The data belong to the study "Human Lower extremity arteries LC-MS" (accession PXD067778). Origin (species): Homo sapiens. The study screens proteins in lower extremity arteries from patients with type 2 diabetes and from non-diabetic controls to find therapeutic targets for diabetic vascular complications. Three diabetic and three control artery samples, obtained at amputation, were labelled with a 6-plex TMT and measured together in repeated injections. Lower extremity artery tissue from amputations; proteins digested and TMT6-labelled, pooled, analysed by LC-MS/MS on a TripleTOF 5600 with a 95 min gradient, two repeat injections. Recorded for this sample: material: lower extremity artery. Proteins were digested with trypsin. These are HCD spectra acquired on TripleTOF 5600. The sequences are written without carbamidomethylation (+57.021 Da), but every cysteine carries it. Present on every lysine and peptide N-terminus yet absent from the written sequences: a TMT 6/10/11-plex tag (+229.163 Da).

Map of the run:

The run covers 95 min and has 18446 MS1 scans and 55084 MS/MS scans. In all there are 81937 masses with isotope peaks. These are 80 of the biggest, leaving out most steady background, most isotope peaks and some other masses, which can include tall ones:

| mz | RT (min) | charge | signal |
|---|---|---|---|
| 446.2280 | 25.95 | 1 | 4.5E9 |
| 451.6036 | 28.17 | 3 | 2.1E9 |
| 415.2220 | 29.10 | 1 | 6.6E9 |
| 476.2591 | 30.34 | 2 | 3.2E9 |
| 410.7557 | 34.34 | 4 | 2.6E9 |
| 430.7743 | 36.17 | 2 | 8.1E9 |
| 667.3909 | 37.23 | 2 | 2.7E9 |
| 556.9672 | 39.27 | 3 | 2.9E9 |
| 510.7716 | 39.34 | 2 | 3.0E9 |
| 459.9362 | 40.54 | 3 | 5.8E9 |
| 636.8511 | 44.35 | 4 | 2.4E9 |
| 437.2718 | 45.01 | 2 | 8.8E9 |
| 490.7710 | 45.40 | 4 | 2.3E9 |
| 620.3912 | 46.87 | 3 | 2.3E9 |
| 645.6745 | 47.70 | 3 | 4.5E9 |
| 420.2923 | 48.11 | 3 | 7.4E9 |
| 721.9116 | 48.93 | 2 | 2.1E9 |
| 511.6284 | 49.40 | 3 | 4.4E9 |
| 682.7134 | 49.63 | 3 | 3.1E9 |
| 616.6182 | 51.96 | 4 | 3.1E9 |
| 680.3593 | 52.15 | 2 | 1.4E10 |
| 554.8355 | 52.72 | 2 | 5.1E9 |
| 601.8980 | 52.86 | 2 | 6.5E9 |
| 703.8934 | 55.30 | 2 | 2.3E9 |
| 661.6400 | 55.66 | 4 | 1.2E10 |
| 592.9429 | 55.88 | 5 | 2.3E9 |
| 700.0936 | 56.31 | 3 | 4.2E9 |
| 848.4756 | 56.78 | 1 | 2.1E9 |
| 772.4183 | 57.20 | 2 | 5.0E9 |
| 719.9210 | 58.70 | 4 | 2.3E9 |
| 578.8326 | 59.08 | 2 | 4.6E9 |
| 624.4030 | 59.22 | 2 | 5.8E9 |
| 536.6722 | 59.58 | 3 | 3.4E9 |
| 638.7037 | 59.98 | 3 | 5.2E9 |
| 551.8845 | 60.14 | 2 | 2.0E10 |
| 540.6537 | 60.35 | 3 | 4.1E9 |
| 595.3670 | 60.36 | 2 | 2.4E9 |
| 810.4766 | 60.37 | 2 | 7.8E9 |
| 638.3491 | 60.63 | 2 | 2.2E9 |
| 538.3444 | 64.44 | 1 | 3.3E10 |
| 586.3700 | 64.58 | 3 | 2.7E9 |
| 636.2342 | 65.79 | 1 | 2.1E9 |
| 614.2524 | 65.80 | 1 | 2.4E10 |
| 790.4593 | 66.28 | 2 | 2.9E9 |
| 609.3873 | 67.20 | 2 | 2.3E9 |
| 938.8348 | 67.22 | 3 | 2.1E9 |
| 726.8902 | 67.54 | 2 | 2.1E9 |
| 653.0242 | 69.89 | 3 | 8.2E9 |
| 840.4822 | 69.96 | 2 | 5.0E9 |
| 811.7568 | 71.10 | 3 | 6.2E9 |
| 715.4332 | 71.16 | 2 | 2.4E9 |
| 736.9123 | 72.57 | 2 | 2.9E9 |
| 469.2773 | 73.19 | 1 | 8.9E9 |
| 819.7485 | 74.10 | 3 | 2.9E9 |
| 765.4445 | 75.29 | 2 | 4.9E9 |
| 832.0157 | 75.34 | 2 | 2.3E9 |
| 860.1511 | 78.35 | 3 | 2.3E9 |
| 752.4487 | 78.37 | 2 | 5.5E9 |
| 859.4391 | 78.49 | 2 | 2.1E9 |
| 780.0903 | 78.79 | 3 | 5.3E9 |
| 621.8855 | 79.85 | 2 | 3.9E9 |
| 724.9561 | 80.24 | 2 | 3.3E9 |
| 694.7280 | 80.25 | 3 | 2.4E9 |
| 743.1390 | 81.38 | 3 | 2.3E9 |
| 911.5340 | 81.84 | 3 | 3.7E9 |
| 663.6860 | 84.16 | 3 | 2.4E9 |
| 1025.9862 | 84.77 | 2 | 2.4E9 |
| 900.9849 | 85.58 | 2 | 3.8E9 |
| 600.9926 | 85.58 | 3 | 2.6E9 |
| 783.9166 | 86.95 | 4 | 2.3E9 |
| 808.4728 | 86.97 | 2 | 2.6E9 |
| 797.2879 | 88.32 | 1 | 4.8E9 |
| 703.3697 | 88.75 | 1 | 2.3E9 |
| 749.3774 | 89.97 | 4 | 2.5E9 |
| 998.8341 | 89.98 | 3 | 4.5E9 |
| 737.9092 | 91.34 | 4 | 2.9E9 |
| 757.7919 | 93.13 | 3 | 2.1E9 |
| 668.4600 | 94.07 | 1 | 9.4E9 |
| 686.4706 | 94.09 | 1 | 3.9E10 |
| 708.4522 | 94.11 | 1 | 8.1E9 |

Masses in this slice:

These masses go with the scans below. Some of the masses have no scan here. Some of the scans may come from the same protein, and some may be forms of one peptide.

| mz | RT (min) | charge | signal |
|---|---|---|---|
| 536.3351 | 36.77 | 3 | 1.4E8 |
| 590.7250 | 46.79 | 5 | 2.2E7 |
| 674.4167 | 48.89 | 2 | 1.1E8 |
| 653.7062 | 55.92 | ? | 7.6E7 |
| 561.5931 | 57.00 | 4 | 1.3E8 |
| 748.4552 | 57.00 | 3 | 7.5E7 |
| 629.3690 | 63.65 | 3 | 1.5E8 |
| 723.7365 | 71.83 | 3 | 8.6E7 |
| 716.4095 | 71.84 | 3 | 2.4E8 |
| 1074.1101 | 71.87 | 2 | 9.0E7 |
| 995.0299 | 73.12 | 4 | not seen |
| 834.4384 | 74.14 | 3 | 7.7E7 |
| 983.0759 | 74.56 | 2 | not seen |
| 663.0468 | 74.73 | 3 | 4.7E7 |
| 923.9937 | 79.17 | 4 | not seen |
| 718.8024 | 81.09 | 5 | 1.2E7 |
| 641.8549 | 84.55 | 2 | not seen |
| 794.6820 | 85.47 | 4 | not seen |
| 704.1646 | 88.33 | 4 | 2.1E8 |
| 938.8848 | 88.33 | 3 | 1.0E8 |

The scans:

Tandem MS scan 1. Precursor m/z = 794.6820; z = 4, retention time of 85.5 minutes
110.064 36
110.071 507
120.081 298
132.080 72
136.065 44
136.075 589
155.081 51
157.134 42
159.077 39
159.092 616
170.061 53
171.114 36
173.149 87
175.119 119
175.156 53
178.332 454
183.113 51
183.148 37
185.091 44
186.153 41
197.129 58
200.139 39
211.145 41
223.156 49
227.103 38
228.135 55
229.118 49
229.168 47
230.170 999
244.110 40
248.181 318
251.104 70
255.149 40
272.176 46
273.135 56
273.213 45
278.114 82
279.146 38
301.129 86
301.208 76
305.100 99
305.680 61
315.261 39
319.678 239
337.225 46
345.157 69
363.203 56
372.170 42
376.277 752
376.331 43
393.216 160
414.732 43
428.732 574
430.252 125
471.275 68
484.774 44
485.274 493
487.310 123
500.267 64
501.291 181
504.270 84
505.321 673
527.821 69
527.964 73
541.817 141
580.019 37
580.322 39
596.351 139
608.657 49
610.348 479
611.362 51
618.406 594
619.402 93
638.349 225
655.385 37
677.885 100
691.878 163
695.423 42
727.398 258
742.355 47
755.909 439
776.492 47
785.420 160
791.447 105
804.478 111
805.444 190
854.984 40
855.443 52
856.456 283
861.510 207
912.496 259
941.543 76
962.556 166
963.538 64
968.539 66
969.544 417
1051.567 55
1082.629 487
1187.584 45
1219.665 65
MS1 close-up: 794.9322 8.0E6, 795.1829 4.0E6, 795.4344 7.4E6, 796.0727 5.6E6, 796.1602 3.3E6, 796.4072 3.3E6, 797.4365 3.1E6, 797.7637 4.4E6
Top hit: AEAHFALIHYAGVVDYNITGWLEK (confidence 0.99)
From: Myosin-2 (MYH2, Q9UKX2)
Fragment matches:
| m/z | ion |
|---|---|
| 110.071 | H immonium |
| 120.081 | F immonium |
| 136.075 | Y immonium |
| 159.077 | internal TG |
| 159.092 | W immonium |
| 200.139 | internal NI-CO |
| 228.135 | internal NI |
| 230.170 | whole tag |
| 244.110 | internal GW |
| 273.135 | internal HY-CO |
| 273.213 | a1+ |
| 278.114 | internal YN |
| 301.129 | internal HY |
| 301.208 | b1+ |
| 319.678 | b4++ |
| 345.157 | internal TGW |
| 372.170 | internal HYA |
| 376.277 | y1+ |
| 393.216 | b5++ |
| 428.732 | b6++ |
| 430.252 | b2+ |
| 485.274 | b7++ |
| 487.310 | y2-H2O+ |
| 501.291 | b3+ |
| 504.270 | b12+++ |
| 505.321 | y2+ |
| 541.817 | b8++ |
| 610.348 | b9++ |
| 618.406 | y3+ |
| 638.349 | b4+ |
| 691.878 | b10++ |
| 727.398 | b11++ |
| 755.909 | b12++ |
| 785.420 | b5+ |
| 805.444 | b13++ |
| 854.984 | b14++ |
| 856.456 | b6+ |
| 861.510 | y5+ |
| 912.496 | b15++ |
| 941.543 | a7+ |
| 962.556 | y6+ |
| 969.544 | b7+ |
| 1082.629 | b8+ |

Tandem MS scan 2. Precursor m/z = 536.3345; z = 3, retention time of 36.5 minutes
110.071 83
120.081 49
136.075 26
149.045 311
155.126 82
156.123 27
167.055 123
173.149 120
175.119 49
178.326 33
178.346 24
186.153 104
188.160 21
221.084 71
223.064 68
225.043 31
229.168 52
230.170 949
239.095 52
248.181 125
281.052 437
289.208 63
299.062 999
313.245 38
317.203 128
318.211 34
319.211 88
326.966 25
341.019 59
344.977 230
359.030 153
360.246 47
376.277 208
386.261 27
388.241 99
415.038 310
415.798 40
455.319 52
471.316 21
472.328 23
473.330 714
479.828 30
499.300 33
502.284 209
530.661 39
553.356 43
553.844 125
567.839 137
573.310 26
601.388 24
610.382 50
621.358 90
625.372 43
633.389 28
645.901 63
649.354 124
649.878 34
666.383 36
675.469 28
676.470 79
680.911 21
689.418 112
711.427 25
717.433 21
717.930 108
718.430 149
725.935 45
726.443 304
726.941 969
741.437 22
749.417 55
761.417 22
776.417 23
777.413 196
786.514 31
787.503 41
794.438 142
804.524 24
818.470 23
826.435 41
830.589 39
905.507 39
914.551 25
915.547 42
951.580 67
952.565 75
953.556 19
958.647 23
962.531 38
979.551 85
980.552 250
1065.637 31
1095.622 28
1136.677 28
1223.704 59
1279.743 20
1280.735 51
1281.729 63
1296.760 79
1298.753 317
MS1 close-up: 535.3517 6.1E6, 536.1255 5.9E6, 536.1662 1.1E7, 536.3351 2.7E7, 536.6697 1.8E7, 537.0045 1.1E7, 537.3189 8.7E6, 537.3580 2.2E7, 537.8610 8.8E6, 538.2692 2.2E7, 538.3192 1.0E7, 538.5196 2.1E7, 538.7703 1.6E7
Top hit: SANFQKPK (confidence 0.99)
From: Myosin-2 (MYH2, Q9UKX2) (or a close relative)
Fragment matches:
| m/z | ion |
|---|---|
| 120.081 | F immonium |
| 230.170 | whole tag |
| 289.208 | a1+ |
| 317.203 | b1+ |
| 360.246 | a2+ |
| 376.277 | y1+ |
| 388.241 | b2+ |
| 415.798 | y3++ |
| 455.319 | y2-H2O+ |
| 471.316 | y4-NH3++ |
| 473.330 | y2+ |
| 479.828 | y4++ |
| 502.284 | b3+ |
| 530.661 | prec-NH3+++ |
| 553.356 | y5++ |
| 567.839 | b6++ |
| 610.382 | y6++ |
| 621.358 | a4+ |
| 645.901 | y7++ |
| 649.354 | b4+ |
| 749.417 | a5+ |
| 777.413 | b5+ |
| 830.589 | y3+ |
| 958.647 | y4+ |

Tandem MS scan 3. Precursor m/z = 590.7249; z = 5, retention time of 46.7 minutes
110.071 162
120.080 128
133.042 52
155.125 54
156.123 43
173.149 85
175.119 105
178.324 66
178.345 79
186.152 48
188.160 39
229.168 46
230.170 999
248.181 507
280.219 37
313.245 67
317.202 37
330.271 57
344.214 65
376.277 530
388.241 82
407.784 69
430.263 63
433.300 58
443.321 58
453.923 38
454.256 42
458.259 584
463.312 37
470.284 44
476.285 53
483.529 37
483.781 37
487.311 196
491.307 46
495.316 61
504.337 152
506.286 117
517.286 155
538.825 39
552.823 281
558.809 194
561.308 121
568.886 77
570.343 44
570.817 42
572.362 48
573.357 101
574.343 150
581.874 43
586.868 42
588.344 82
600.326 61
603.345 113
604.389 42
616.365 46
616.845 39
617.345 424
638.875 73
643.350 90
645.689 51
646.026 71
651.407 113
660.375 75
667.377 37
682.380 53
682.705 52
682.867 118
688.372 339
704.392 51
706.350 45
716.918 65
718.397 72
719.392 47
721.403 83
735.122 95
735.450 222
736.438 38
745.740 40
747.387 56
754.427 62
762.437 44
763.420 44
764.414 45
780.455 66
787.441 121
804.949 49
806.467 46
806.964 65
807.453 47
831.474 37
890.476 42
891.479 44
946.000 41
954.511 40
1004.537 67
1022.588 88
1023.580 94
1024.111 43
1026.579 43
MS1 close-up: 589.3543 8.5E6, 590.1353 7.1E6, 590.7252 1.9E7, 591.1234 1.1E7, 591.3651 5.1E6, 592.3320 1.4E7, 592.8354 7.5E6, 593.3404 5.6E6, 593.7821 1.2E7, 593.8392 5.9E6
Top hit: SAETEKEMATM[+15.9949]KEEFQK (confidence 0.80); alternatively SAETEKEM[+15.9949]ATMKEEFQK (confidence 0.10)
From: Myosin-2 (MYH2, Q9UKX2) (or a close relative)
Fragment matches under the best match:
| m/z | ion |
|---|---|
| 120.080 | F immonium |
| 230.170 | whole tag |
| 317.202 | b1+ |
| 376.277 | y1+ |
| 388.241 | b2+ |
| 487.311 | y2-NH3+ |
| 504.337 | y2+ |
| 517.286 | b3+ |
| 552.823 | b6++ |
| 600.326 | b4-H2O+ |
| 617.345 | b7++ |
| 651.407 | y3+ |
| 682.867 | b8++ |
| 747.387 | b5+ |
| 762.437 | y4-H2O+ |
| 763.420 | y4-NH3+ |
| 780.455 | y4+ |
| 891.479 | y5-H2O+ |

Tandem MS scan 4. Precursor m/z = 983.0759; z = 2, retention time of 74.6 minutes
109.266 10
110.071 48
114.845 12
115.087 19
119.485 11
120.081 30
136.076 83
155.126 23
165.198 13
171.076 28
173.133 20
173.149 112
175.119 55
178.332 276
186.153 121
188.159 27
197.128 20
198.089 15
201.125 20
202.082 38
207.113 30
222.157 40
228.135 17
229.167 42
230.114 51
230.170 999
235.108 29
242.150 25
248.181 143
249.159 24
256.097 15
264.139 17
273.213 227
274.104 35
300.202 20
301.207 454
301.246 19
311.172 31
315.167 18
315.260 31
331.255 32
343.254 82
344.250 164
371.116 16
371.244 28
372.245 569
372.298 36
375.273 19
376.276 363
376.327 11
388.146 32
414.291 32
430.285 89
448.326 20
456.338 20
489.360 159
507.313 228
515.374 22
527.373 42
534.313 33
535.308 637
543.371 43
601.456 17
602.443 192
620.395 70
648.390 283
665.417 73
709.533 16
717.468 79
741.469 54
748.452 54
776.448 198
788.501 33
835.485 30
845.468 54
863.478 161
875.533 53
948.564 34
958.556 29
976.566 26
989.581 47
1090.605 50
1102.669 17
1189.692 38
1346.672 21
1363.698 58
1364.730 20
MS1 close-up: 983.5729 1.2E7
Top hit: AAYLQSLNSADLLK (confidence 0.99)
From: Myosin-2 (MYH2, Q9UKX2) (or a close relative)
Fragment matches:
| m/z | ion |
|---|---|
| 136.076 | Y immonium |
| 201.125 | internal SL |
| 202.082 | internal NS |
| 207.113 | internal AY-CO |
| 228.135 | internal LN |
| 230.170 | whole tag |
| 235.108 | internal AY |
| 242.150 | internal LQ |
| 273.213 | a1+ |
| 274.104 | internal SAD |
| 301.207 | b1+ |
| 315.167 | internal SLN |
| 344.250 | a2+ |
| 372.245 | b2+ |
| 376.276 | y1+ |
| 388.146 | internal NSAD |
| 489.360 | y2+ |
| 507.313 | a3+ |
| 535.308 | b3+ |
| 602.443 | y3+ |
| 620.395 | a4+ |
| 648.390 | b4+ |
| 717.468 | y4+ |
| 748.452 | a5+ |
| 776.448 | b5+ |
| 788.501 | y5+ |
| 835.485 | a6+ |
| 845.468 | b6-H2O+ |
| 863.478 | b6+ |
| 875.533 | y6+ |
| 948.564 | a7+ |
| 958.556 | b7-H2O+ |
| 976.566 | b7+ |
| 989.581 | y7+ |
| 1090.605 | b8+ |
| 1102.669 | y8+ |
| 1189.692 | y9+ |
| 1346.672 | b11-NH3+ |
| 1363.698 | b11+ |

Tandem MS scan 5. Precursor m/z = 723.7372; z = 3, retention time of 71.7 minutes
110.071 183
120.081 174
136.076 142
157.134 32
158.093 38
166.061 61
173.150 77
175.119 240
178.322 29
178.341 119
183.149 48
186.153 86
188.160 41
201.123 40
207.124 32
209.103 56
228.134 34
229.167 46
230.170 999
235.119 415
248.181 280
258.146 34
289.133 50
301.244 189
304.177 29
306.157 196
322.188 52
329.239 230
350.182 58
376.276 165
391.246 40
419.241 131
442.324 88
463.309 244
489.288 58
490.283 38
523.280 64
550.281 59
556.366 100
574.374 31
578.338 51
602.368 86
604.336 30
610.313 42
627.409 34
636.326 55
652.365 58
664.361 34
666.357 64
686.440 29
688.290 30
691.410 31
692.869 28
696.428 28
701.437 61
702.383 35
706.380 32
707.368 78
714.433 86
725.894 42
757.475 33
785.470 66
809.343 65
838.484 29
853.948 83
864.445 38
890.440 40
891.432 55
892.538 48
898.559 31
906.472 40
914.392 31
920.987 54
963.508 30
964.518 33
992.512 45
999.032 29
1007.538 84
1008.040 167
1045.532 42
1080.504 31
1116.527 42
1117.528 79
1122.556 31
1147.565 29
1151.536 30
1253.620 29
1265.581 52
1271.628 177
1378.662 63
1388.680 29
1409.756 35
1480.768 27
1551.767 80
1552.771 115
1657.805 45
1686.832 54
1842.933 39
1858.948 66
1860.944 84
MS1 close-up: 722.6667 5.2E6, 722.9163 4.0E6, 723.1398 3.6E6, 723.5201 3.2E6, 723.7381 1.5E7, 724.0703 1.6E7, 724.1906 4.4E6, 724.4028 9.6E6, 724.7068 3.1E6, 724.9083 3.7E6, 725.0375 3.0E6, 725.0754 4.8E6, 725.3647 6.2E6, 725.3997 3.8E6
Top hit: unidentified

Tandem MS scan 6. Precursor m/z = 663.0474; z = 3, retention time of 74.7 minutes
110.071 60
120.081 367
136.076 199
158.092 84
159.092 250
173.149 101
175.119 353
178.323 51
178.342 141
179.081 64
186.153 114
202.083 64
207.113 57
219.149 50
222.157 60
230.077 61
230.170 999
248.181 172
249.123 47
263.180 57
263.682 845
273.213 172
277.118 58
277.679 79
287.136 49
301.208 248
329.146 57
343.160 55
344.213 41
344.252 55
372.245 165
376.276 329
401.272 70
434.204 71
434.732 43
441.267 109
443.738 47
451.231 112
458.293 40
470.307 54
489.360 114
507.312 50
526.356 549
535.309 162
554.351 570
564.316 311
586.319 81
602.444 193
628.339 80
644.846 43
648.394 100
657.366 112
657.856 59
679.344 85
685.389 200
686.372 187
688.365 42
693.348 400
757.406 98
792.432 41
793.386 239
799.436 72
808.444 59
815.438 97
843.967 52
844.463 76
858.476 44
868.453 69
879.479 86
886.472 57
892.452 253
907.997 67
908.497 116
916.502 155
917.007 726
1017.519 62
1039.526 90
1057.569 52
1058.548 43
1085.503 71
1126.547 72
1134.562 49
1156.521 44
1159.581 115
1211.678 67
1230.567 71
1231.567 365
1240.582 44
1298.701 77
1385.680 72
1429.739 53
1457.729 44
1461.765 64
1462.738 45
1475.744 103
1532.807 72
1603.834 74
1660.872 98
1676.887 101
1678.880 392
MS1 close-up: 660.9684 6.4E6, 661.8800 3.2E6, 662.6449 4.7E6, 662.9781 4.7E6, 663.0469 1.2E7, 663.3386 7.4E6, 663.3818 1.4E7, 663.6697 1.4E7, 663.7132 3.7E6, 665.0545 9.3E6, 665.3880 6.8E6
Against scan 4, the neutral mass is about 21.98 Da heavier. Recurring here: scan 4's b1+, b2+, b3+, b4+, y1+, y2+ and y3+. Shifted by that mass: that scan's b11+ to 1385.680, y9+ to 1211.678.
Top hit: AAYLQSLNSADLLK, carrying a sodium ion in place of a proton (+21.982 Da) at an undetermined site (confidence 0.70)
From: Myosin-2 (MYH2, Q9UKX2) (or a close relative), if the peptide is right
Fragment matches:
| m/z | ion |
|---|---|
| 136.076 | Y immonium |
| 230.170 | whole tag |
| 273.213 | a1+ |
| 301.208 | b1+ |
| 344.252 | a2+ |
| 372.245 | b2+ |
| 376.276 | y1+ |
| 489.360 | y2+ |
| 507.312 | a3+ |
| 535.309 | b3+ |
| 602.444 | y3+ |
| 648.394 | b4+ |
| 657.366 | prec-NH3+++ |
| 799.436 | y12-H2O++ |
| 808.444 | y12++ |
| 843.967 | y13++ |
| 844.463 | y13++ 13C |
| 1211.678 | y9+ |
| 1385.680 | b11+ |

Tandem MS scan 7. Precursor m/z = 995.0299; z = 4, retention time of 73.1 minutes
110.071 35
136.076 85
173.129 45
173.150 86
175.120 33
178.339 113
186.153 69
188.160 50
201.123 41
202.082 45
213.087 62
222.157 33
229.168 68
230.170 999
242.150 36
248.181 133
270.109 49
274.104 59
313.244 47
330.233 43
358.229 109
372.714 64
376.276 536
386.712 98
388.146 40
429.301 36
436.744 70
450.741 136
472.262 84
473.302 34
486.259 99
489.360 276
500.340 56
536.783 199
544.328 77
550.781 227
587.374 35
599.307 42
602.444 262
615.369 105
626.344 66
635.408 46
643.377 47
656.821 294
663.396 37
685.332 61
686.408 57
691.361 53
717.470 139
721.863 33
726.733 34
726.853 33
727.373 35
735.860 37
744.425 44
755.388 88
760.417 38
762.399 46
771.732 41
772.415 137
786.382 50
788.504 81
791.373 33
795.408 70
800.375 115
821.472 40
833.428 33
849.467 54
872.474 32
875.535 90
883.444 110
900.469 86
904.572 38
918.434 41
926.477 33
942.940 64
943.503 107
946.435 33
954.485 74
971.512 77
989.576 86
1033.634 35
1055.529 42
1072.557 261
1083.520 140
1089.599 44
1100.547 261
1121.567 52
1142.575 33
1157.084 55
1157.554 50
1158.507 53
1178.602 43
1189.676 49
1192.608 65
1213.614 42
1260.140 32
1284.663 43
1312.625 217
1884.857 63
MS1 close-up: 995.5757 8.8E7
Compared with scan 4, the neutral mass is about 2011.95 Da heavier. Shared peaks include scan 4's y1+, y2+, y3+, y4+, y5+, y6+ and y7+.
Top hit: QREEQAEPDGTEVADKAAYLQSLNSADLLK (confidence 0.99)
From: Myosin-2 (MYH2, Q9UKX2) (or a close relative)
Fragment matches:
| m/z | ion |
|---|---|
| 136.076 | Y immonium |
| 173.129 | internal SL-CO |
| 201.123 | internal SL |
| 202.082 | internal NS |
| 213.087 | internal PD |
| 230.170 | whole tag |
| 242.150 | internal LQ |
| 270.109 | internal PDG |
| 274.104 | internal DGT |
| 330.233 | a1+ |
| 358.229 | b1+ |
| 376.276 | y1+ |
| 386.712 | b4++ |
| 388.146 | internal NSAD |
| 429.301 | internal KA |
| 450.741 | b5++ |
| 486.259 | b6++ |
| 489.360 | y2+ |
| 500.340 | internal KAA |
| 544.328 | internal ADK |
| 550.781 | b7++ |
| 599.307 | b8++ |
| 602.444 | y3+ |
| 615.369 | a3+ |
| 626.344 | b3-NH3+ |
| 643.377 | b3+ |
| 656.821 | b9++ |
| 685.332 | b10++ |
| 717.470 | y4+ |
| 726.853 | b11-H2O++ |
| 735.860 | b11++ |
| 744.425 | a4+ |
| 755.388 | b4-NH3+ |
| 771.732 | b17+++ |
| 772.415 | b4+ |
| 788.504 | y5+ |
| 791.373 | b12-H2O++ |
| 795.408 | b18+++ |
| 800.375 | b12++ |
| 872.474 | a5+ |
| 875.535 | y6+ |
| 883.444 | b5-NH3+ |
| 900.469 | b5+ |
| 942.940 | b15++ |
| 954.485 | b6-NH3+ |
| 971.512 | b6+ |
| 989.576 | y7+ |
| 1072.557 | a7+ |
| 1083.520 | b7-NH3+ |
| 1100.547 | b7+ |
| 1121.567 | b16++ |
| 1157.084 | b17++ |
| 1192.608 | b18++ |
| 1312.625 | b9+ |
| 1884.857 | b15+ |

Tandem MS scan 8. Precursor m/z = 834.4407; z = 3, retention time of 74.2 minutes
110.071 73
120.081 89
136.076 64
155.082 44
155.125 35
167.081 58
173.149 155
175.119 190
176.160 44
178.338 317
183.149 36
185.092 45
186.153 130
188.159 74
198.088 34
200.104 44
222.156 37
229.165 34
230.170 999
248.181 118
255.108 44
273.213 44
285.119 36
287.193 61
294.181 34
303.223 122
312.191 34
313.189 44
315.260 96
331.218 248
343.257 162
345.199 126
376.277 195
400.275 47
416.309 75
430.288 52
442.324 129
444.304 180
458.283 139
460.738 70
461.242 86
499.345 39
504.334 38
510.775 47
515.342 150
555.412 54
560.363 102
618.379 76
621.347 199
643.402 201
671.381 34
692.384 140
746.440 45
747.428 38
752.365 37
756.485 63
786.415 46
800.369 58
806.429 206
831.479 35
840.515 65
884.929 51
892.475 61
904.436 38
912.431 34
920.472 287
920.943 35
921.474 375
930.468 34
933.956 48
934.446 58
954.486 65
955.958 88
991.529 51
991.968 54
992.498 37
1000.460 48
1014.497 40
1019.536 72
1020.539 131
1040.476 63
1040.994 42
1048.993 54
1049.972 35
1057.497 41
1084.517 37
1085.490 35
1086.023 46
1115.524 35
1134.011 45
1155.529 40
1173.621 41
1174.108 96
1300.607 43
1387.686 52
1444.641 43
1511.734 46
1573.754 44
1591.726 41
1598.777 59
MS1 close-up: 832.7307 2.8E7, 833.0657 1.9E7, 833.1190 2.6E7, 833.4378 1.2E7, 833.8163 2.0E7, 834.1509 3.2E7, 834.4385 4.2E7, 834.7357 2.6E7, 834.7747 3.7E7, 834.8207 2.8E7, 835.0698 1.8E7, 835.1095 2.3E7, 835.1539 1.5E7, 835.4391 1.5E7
Top hit: TLAQLFSGAQTAEGEGAGGGAK + a sodium ion in place of a proton (+21.982 Da) (site open) (confidence 0.90)
From: Myosin-2 (MYH2, Q9UKX2)
Fragment matches:
| m/z | ion |
|---|---|
| 120.081 | F immonium |
| 230.170 | whole tag |
| 303.223 | a1+ |
| 331.218 | b1+ |
| 376.277 | y1+ |
| 416.309 | a2+ |
| 430.288 | y2-NH3+ |
| 444.304 | b2+ |
| 504.334 | y3+ |
| 515.342 | b3+ |
| 618.379 | y5+ |
| 643.402 | b4+ |
| 746.440 | y7+ |
| 756.485 | b5+ |
| 954.486 | y9+ |
| 1511.734 | y15+ |
| 1598.777 | y16+ |

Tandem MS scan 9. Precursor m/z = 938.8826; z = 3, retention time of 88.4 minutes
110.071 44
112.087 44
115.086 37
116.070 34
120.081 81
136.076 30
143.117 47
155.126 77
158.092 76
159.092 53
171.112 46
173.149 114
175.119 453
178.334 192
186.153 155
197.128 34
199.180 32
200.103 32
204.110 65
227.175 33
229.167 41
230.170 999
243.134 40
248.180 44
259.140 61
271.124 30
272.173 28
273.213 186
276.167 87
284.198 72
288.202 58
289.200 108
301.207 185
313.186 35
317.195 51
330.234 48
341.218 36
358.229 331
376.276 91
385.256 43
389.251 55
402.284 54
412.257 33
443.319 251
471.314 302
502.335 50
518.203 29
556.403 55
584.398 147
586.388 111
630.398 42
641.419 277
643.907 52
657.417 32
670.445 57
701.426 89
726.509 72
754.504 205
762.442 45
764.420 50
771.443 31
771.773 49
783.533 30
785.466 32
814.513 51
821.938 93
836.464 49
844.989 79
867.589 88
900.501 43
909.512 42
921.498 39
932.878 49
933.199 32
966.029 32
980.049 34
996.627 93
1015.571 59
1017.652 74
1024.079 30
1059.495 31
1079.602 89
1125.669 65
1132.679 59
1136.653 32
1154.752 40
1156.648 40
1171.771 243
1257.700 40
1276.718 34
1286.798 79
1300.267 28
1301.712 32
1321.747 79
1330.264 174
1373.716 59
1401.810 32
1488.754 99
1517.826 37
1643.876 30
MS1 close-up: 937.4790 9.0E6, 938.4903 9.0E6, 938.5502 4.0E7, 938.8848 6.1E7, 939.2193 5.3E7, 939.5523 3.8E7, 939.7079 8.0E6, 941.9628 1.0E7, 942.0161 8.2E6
Top hit: AGLLGLLEEMRDDKLAQLITR picked at isotope +1 (confidence 0.99)
From: Myosin-2 (MYH2, Q9UKX2)
Fragment matches:
| m/z | ion |
|---|---|
| 112.087 | R-NH3 immonium |
| 143.117 | internal GL-CO |
| 158.092 | y1-NH3+ |
| 171.112 | internal GL |
| 175.119 | y1+ |
| 199.180 | internal LL-CO |
| 200.103 | internal AQ |
| 227.175 | internal LL |
| 230.170 | whole tag |
| 243.134 | internal LE |
| 259.140 | y2-NH3+ |
| 273.213 | a1+ |
| 276.167 | y2+ |
| 284.198 | internal GLL |
| 301.207 | b1+ |
| 313.186 | internal LAQ |
| 330.234 | a2+ |
| 341.218 | internal GLLG |
| 358.229 | b2+ |
| 389.251 | y3+ |
| 443.319 | a3+ |
| 471.314 | b3+ |
| 502.335 | y4+ |
| 518.203 | internal MRDD |
| 556.403 | a4+ |
| 584.398 | b4+ |
| 586.388 | y8++ |
| 630.398 | y5+ |
| 641.419 | b5+ |
| 643.907 | y9++ |
| 657.417 | internal DKLA |
| 670.445 | internal KLAQ |
| 701.426 | y6+ |
| 726.509 | a6+ |
| 754.504 | b6+ |
| 764.420 | b12++ |
| 814.513 | y7+ |
| 821.938 | b13++ |
| 836.464 | y12-NH3++ |
| 844.989 | y12++ |
| 867.589 | b7+ |
| 900.501 | y13-H2O++ |
| 909.512 | y13++ |
| 932.878 | prec-NH3+++ |
| 996.627 | b8+ |
| 1125.669 | b9+ |
| 1154.752 | y8-NH3+ |
| 1156.648 | b17++ |
| 1171.771 | y8+ |
| 1286.798 | y9+ |
| 1401.810 | y10+ |

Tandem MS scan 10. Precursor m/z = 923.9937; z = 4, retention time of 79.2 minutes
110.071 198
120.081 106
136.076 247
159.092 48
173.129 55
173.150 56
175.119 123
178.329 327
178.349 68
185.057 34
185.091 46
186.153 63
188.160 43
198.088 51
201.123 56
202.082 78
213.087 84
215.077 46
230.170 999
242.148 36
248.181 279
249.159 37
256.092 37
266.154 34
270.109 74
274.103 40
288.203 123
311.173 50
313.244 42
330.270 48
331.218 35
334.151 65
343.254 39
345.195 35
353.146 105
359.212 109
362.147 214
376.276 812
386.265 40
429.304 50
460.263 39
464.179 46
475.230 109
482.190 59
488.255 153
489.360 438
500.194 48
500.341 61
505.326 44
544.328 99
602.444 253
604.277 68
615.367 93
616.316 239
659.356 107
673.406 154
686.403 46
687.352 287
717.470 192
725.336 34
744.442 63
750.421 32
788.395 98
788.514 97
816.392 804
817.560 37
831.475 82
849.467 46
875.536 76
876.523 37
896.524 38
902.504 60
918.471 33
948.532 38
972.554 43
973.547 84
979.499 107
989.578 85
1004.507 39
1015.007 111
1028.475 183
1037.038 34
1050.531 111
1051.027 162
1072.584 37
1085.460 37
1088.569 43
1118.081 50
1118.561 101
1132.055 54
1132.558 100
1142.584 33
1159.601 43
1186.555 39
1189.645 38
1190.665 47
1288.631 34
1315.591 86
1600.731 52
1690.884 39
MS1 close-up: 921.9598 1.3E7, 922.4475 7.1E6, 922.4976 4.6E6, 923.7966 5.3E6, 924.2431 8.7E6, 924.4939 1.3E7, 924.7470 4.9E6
Compared with scan 7, the neutral mass is about 284.14 Da lighter. The peaks in common include that scan's y1+, y2+, y3+, y4+, y5+, y6+ and y7+. Moved by the same mass: scan 7's b5+ to 616.316 (b3+ here), b6+ to 687.352 (b4+ here), b7+ to 816.392 (b5+ here), b9+ to 1028.475 (b7+ here), b15+ to 1600.731 (b13+ here).
Top hit: EEQAEPDGTEVADKAAYLQSLNSADLLK (confidence 0.99)
From: Myosin-2 (MYH2, Q9UKX2) (or a close relative)
Fragment matches:
| m/z | ion |
|---|---|
| 136.076 | Y immonium |
| 173.129 | internal SL-CO |
| 185.091 | internal PD-CO |
| 201.123 | internal SL |
| 202.082 | internal NS |
| 213.087 | internal PD |
| 230.170 | whole tag |
| 242.148 | internal LQ |
| 256.092 | internal DGT-H2O |
| 270.109 | internal PDG |
| 274.103 | internal DGT |
| 331.218 | a1+ |
| 359.212 | b1+ |
| 376.276 | y1+ |
| 429.304 | internal KA |
| 460.263 | a2+ |
| 488.255 | b2+ |
| 489.360 | y2+ |
| 500.341 | internal KAA |
| 544.328 | internal ADK |
| 602.444 | y3+ |
| 615.367 | internal ADKA |
| 616.316 | b3+ |
| 659.356 | a4+ |
| 687.352 | b4+ |
| 717.470 | y4+ |
| 788.395 | a5+ |
| 788.514 | y5+ |
| 816.392 | b5+ |
| 875.536 | y6+ |
| 972.554 | y7-NH3+ |
| 979.499 | b14++ |
| 989.578 | y7+ |
| 1015.007 | b15++ |
| 1028.475 | b7+ |
| 1050.531 | b16++ |
| 1051.027 | b16++ 13C |
| 1132.055 | b17++ |
| 1132.558 | b17++ 13C |
| 1186.555 | b9+ |
| 1315.591 | b10+ |
| 1600.731 | b13+ |

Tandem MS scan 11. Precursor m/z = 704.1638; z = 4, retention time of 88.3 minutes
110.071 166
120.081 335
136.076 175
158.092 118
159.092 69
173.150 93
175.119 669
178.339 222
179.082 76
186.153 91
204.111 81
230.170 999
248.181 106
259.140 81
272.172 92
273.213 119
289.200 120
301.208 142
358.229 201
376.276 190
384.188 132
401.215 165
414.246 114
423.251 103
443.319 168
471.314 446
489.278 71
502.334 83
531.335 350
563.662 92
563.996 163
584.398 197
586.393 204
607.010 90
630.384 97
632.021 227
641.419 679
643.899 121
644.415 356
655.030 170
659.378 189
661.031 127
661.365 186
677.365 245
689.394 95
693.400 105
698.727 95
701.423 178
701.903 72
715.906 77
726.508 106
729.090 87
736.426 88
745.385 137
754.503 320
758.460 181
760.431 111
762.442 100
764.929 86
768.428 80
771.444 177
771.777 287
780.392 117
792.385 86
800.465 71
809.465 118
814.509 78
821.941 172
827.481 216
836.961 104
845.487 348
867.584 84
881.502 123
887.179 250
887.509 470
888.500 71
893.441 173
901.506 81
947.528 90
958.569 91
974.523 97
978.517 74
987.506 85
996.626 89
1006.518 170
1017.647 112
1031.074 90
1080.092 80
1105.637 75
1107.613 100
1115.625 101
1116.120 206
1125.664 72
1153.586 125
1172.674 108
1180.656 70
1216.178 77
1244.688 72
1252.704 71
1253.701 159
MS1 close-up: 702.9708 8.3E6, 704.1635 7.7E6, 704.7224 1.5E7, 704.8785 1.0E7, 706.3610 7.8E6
Top hit: AGLLGLLEEMRDDKLAQLITR (confidence 0.99)
From: Myosin-2 (MYH2, Q9UKX2)
Fragment matches:
| m/z | ion |
|---|---|
| 158.092 | y1-NH3+ |
| 175.119 | y1+ |
| 230.170 | whole tag |
| 259.140 | y2-NH3+ |
| 273.213 | a1+ |
| 301.208 | b1+ |
| 358.229 | b2+ |
| 443.319 | a3+ |
| 471.314 | b3+ |
| 502.334 | y4+ |
| 563.662 | y12+++ |
| 563.996 | y12+++ 13C |
| 584.398 | b4+ |
| 586.393 | y8++ |
| 630.384 | y5+ |
| 641.419 | b5+ |
| 643.899 | y9++ |
| 701.423 | y6+ |
| 726.508 | a6+ |
| 754.503 | b6+ |
| 771.444 | b17+++ |
| 771.777 | b17+++ 13C |
| 814.509 | y7+ |
| 821.941 | b13++ |
| 867.584 | b7+ |
| 996.626 | b8+ |
| 1115.625 | y17++ |
| 1116.120 | y17++ 13C |
| 1125.664 | b9+ |

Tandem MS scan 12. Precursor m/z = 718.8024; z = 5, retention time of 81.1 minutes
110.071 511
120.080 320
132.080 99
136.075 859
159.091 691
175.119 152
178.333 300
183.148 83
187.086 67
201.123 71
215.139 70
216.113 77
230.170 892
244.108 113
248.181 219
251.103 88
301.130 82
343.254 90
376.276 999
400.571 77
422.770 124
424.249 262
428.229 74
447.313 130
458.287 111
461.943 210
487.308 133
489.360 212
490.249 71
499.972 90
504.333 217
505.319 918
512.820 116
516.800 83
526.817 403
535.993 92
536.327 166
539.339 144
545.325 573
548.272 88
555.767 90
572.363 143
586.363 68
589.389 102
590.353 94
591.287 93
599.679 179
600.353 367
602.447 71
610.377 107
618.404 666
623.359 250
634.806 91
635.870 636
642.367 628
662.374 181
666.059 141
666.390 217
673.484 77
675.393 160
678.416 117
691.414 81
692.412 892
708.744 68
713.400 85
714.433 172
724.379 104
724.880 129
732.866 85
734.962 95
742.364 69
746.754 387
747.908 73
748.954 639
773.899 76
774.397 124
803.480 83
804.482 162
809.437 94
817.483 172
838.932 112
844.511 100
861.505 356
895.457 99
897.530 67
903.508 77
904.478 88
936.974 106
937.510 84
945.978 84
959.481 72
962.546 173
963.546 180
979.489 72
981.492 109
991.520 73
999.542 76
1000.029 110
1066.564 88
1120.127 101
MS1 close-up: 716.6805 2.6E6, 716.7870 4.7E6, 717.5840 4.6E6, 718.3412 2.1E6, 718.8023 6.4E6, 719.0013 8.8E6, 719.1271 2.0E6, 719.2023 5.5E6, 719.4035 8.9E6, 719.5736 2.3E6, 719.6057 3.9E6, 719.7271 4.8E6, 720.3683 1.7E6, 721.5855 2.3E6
Relative to scan 1, the neutral mass is about 414.28 Da heavier. Recurring here: scan 1's y1+, y2+, y3+, y5+ and y6+. Moved by the same mass, divided by the ion's charge: scan 1's b4++ to 526.817 (b6++ here), b5++ to 600.353 (b7++ here), b6++ to 635.870 (b8++ here), b7++ to 692.412 (b9++ here), b8++ to 748.954 (b10++ here).
Top hit: GKAEAHFALIHYAGVVDYNITGWLEK (confidence 0.99)
From: Myosin-2 (MYH2, Q9UKX2)
Fragment matches:
| m/z | ion |
|---|---|
| 110.071 | H immonium |
| 120.080 | F immonium |
| 136.075 | Y immonium |
| 159.091 | W immonium |
| 215.139 | internal IT |
| 216.113 | internal GW-CO |
| 230.170 | whole tag |
| 244.108 | internal GW |
| 301.130 | internal HY |
| 376.276 | y1+ |
| 400.571 | b7+++ |
| 422.770 | b4++ |
| 424.249 | b8+++ |
| 458.287 | b5++ |
| 461.943 | b9+++ |
| 487.308 | y2-H2O+ |
| 505.319 | y2+ |
| 526.817 | b6++ |
| 545.325 | b11+++ |
| 599.679 | b12+++ |
| 600.353 | b7++ |
| 618.404 | y3+ |
| 623.359 | b13+++ |
| 635.870 | b8++ |
| 642.367 | b14+++ |
| 675.393 | b15+++ |
| 692.412 | b9++ |
| 746.754 | b17+++ |
| 748.954 | b10++ |
| 804.482 | y4+ |
| 817.483 | b11++ |
| 861.505 | y5+ |
| 962.546 | y6+ |
| 963.546 | y6+ 13C |

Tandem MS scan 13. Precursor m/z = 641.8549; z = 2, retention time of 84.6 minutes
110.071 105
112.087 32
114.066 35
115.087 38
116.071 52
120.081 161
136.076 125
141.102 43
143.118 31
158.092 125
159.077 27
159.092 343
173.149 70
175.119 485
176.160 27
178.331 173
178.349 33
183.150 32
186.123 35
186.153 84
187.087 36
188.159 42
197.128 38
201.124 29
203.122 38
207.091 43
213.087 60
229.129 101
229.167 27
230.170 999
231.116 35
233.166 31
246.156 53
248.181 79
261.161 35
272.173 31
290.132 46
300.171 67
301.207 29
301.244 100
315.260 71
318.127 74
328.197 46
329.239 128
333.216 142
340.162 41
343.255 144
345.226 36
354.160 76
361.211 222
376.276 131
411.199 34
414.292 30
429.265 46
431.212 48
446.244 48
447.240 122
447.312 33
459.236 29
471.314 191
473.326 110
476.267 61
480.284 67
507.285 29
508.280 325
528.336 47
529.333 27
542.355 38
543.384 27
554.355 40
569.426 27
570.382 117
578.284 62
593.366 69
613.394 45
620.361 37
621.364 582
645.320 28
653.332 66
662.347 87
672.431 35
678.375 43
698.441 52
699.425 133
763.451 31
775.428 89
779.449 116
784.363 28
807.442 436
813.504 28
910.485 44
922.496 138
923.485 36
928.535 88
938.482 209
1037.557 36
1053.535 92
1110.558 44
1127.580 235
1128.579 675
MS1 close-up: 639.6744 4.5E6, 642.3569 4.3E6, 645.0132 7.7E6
Top hit: MFLWMVAR (confidence 0.99)
From: Myosin-2 (MYH2, Q9UKX2)
Fragment matches:
| m/z | ion |
|---|---|
| 112.087 | R-NH3 immonium |
| 120.081 | F immonium |
| 158.092 | y1-NH3+ |
| 159.092 | W immonium |
| 175.119 | y1+ |
| 229.129 | y2-NH3+ |
| 230.170 | whole tag |
| 246.156 | y2+ |
| 328.197 | y3-NH3+ |
| 333.216 | a1+ |
| 345.226 | y3+ |
| 361.211 | b1+ |
| 431.212 | internal LWM |
| 447.240 | internal FLW |
| 459.236 | y4-NH3+ |
| 476.267 | y4+ |
| 480.284 | a2+ |
| 508.280 | b2+ |
| 578.284 | internal FLWM |
| 593.366 | a3+ |
| 621.364 | b3+ |
| 645.320 | y5-NH3+ |
| 662.347 | y5+ |
| 775.428 | y6+ |
| 779.449 | a4+ |
| 807.442 | b4+ |
| 910.485 | a5+ |
| 922.496 | y7+ |
| 938.482 | b5+ |
| 1037.557 | b6+ |

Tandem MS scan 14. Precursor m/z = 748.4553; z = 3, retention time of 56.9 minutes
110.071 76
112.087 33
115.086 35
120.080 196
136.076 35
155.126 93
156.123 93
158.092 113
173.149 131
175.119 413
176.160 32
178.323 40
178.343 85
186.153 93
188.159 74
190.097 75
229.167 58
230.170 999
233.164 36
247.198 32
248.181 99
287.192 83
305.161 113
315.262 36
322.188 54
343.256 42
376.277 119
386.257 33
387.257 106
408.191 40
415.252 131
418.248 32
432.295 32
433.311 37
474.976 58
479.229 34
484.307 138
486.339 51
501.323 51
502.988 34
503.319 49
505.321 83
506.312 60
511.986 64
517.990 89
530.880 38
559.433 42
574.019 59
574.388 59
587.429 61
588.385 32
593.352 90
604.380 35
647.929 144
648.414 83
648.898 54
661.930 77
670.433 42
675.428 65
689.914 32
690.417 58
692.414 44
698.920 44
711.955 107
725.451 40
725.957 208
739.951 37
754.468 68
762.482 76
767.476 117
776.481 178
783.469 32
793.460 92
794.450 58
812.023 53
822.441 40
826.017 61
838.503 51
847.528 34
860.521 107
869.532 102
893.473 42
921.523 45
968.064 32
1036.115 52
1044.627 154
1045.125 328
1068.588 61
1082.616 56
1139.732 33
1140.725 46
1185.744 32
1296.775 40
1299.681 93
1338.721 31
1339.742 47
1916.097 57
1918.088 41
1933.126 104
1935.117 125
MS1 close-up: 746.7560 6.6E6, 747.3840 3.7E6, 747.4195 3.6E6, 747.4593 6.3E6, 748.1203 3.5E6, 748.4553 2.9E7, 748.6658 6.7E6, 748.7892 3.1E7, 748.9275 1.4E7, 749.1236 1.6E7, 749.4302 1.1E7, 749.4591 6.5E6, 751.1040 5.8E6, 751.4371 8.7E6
Top hit: KKGSSFQTVSALFR (confidence 0.99)
From: Myosin-2 (MYH2, Q9UKX2) (or a close relative)
Fragment matches:
| m/z | ion |
|---|---|
| 112.087 | R-NH3 immonium |
| 120.080 | F immonium |
| 158.092 | y1-NH3+ |
| 175.119 | y1+ |
| 230.170 | whole tag |
| 305.161 | y2-NH3+ |
| 322.188 | y2+ |
| 418.248 | y3-NH3+ |
| 506.312 | y4+ |
| 559.433 | a1+ |
| 587.429 | b1+ |
| 588.385 | b5++ |
| 593.352 | y5+ |
| 661.930 | b6++ |
| 692.414 | y6+ |
| 725.957 | b7++ |
| 767.476 | b8-H2O++ |
| 776.481 | b8++ |
| 793.460 | y7+ |
| 826.017 | b9++ |
| 860.521 | b10-H2O++ |
| 869.532 | b10++ |
| 921.523 | y8+ |
| 1068.588 | y9+ |
| 1299.681 | y12+ |
Probably mixed in: GQPFYAVEK, 2+, precursor 748.93. Ions: y1+ 376.277, b2+ 415.252, y2+ 505.321, y4+ 675.428, b5+ 822.441, b6+ 893.473, y7+ 1082.616

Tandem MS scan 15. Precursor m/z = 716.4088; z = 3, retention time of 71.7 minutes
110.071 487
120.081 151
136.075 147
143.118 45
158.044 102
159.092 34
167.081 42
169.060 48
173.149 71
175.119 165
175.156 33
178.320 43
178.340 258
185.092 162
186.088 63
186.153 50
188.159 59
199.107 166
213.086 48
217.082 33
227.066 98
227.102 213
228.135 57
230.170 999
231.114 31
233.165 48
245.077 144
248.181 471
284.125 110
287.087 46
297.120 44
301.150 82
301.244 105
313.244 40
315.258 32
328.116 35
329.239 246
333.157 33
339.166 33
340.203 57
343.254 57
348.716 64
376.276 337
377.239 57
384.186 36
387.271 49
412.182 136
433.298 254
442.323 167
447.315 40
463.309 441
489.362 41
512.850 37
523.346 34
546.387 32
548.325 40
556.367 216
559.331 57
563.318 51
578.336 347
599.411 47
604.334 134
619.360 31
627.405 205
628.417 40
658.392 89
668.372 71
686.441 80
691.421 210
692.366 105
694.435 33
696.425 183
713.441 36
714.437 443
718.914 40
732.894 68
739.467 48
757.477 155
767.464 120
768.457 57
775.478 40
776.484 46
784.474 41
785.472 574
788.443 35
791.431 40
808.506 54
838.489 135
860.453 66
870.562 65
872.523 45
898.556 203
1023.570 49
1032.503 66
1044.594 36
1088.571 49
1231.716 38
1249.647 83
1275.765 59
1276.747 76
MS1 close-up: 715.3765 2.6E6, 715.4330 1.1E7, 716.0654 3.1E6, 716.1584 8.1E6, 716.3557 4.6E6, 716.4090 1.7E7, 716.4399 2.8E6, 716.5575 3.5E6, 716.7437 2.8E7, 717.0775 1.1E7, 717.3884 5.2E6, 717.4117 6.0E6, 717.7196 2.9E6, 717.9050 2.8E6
Top hit: VLNASAIPEGQFIDSK (confidence 0.99)
From: Myosin-2 (MYH2, Q9UKX2) (or a close relative)
Fragment matches:
| m/z | ion |
|---|---|
| 120.081 | F immonium |
| 230.170 | whole tag |
| 284.125 | internal PEG |
| 301.244 | a1+ |
| 329.239 | b1+ |
| 333.157 | internal GQF |
| 376.276 | y1+ |
| 412.182 | internal PEGQ |
| 442.323 | b2+ |
| 463.309 | y2+ |
| 556.367 | b3+ |
| 578.336 | y3+ |
| 599.411 | a4+ |
| 627.405 | b4+ |
| 686.441 | a5+ |
| 691.421 | y4+ |
| 696.425 | b5-H2O+ |
| 714.437 | b5+ |
| 757.477 | a6+ |
| 767.464 | b6-H2O+ |
| 785.472 | b6+ |
| 838.489 | y5+ |
| 870.562 | a7+ |
| 898.556 | b7+ |
| 1023.570 | y7+ |

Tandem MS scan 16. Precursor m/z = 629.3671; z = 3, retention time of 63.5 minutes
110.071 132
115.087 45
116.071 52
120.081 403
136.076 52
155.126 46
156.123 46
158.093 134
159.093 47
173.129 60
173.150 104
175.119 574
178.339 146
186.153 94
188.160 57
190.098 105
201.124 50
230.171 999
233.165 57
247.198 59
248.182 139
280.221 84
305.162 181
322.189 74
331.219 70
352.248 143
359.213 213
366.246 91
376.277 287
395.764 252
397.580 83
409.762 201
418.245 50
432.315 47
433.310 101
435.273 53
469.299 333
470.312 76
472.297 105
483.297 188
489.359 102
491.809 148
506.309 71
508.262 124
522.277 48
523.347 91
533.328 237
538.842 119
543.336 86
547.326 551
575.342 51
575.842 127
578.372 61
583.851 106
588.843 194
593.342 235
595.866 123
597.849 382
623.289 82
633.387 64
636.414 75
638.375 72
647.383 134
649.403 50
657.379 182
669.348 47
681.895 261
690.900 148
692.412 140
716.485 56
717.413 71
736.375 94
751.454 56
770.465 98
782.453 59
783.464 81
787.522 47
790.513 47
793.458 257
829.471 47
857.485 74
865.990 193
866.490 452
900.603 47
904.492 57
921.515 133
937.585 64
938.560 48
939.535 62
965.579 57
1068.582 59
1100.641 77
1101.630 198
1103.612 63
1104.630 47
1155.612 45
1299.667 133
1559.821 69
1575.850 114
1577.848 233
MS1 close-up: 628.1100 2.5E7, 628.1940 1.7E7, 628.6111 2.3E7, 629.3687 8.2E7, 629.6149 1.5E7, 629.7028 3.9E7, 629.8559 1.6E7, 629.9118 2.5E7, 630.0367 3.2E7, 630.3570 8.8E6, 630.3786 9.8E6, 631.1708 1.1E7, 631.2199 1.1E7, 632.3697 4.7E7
Against scan 14, this peptide measures about 357.26 Da lighter. Recurring here: that scan's y2+, y4+, y5+, y6+, y7+, y8+, y9+ and y12+. Moved by the same mass, divided by the ion's charge: scan 14's b5++ to 409.762 (b4++ here), b6++ to 483.297 (b5++ here), b7++ to 547.326 (b6++ here), b8++ to 597.849 (b7++ here), b9++ to 647.383 (b8++ here).
Top hit: KGSSFQTVSALFR (confidence 0.99)
From: Myosin-2 (MYH2, Q9UKX2) (or a close relative)
Fragment matches:
| m/z | ion |
|---|---|
| 120.081 | F immonium |
| 158.093 | y1-NH3+ |
| 175.119 | y1+ |
| 230.171 | whole tag |
| 305.162 | y2-NH3+ |
| 322.189 | y2+ |
| 366.246 | b3++ |
| 409.762 | b4++ |
| 418.245 | y3-NH3+ |
| 435.273 | y3+ |
| 483.297 | b5++ |
| 506.309 | y4+ |
| 547.326 | b6++ |
| 588.843 | b7-H2O++ |
| 593.342 | y5+ |
| 597.849 | b7++ |
| 638.375 | b8-H2O++ |
| 647.383 | b8++ |
| 681.895 | b9-H2O++ |
| 690.900 | b9++ |
| 692.412 | y6+ |
| 717.413 | b10-H2O++ |
| 793.458 | y7+ |
| 904.492 | y8-NH3+ |
| 921.515 | y8+ |
| 937.585 | a5+ |
| 965.579 | b5+ |
| 1068.582 | y9+ |
| 1155.612 | y10+ |
| 1299.667 | y12+ |

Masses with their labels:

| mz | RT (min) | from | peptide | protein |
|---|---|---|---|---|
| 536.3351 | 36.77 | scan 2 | SANFQKPK | MYH2 (or a close relative) |
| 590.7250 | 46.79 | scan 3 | SAETEKEMATM[+15.9949]KEEFQK (site uncertain) | MYH2 (or a close relative) |
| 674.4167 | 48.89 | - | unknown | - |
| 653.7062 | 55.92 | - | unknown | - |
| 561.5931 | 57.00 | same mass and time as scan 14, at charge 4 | KKGSSFQTVSALFR | MYH2 (or a close relative) |
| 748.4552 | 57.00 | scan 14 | KKGSSFQTVSALFR | MYH2 (or a close relative) |
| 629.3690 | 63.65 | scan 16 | KGSSFQTVSALFR | MYH2 (or a close relative) |
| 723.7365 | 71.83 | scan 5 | unknown | - |
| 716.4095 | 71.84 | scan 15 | VLNASAIPEGQFIDSK | MYH2 (or a close relative) |
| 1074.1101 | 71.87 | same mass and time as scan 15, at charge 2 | VLNASAIPEGQFIDSK | MYH2 (or a close relative) |
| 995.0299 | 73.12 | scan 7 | QREEQAEPDGTEVADKAAYLQSLNSADLLK | MYH2 (or a close relative) |
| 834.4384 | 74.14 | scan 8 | TLAQLFSGAQTAEGEGAGGGAK with a sodium ion in place of a proton (+21.982 Da) (unlocalised) | MYH2 |
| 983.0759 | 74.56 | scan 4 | AAYLQSLNSADLLK | MYH2 (or a close relative) |
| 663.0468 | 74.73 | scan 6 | AAYLQSLNSADLLK with a sodium ion in place of a proton (+21.982 Da); the site is not settled (uncertain) | MYH2 (or a close relative), if the peptide is right |
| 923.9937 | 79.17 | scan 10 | EEQAEPDGTEVADKAAYLQSLNSADLLK | MYH2 (or a close relative) |
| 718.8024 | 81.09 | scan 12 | GKAEAHFALIHYAGVVDYNITGWLEK | MYH2 |
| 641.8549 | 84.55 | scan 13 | MFLWMVAR | MYH2 |
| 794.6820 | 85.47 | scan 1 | AEAHFALIHYAGVVDYNITGWLEK | MYH2 |
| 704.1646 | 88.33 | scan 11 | AGLLGLLEEMRDDKLAQLITR | MYH2 |
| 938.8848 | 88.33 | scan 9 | AGLLGLLEEMRDDKLAQLITR picked at isotope +1 | MYH2 |

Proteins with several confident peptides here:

- Scans 1, 2, 3, 4, 7, 8, 9, 10, 11, 12, 13, 14, 15 and 16: 13 peptides of Myosin-2 (MYH2, Q9UKX2). These scans cover residues 371-400, 438-445, 563-570, 574-599, 619-640, 645-658, 730-745, 773-793 and 848-864 of its 1941 residues. 8 of the peptides could also come from a close relative. Scan 6 may belong here too.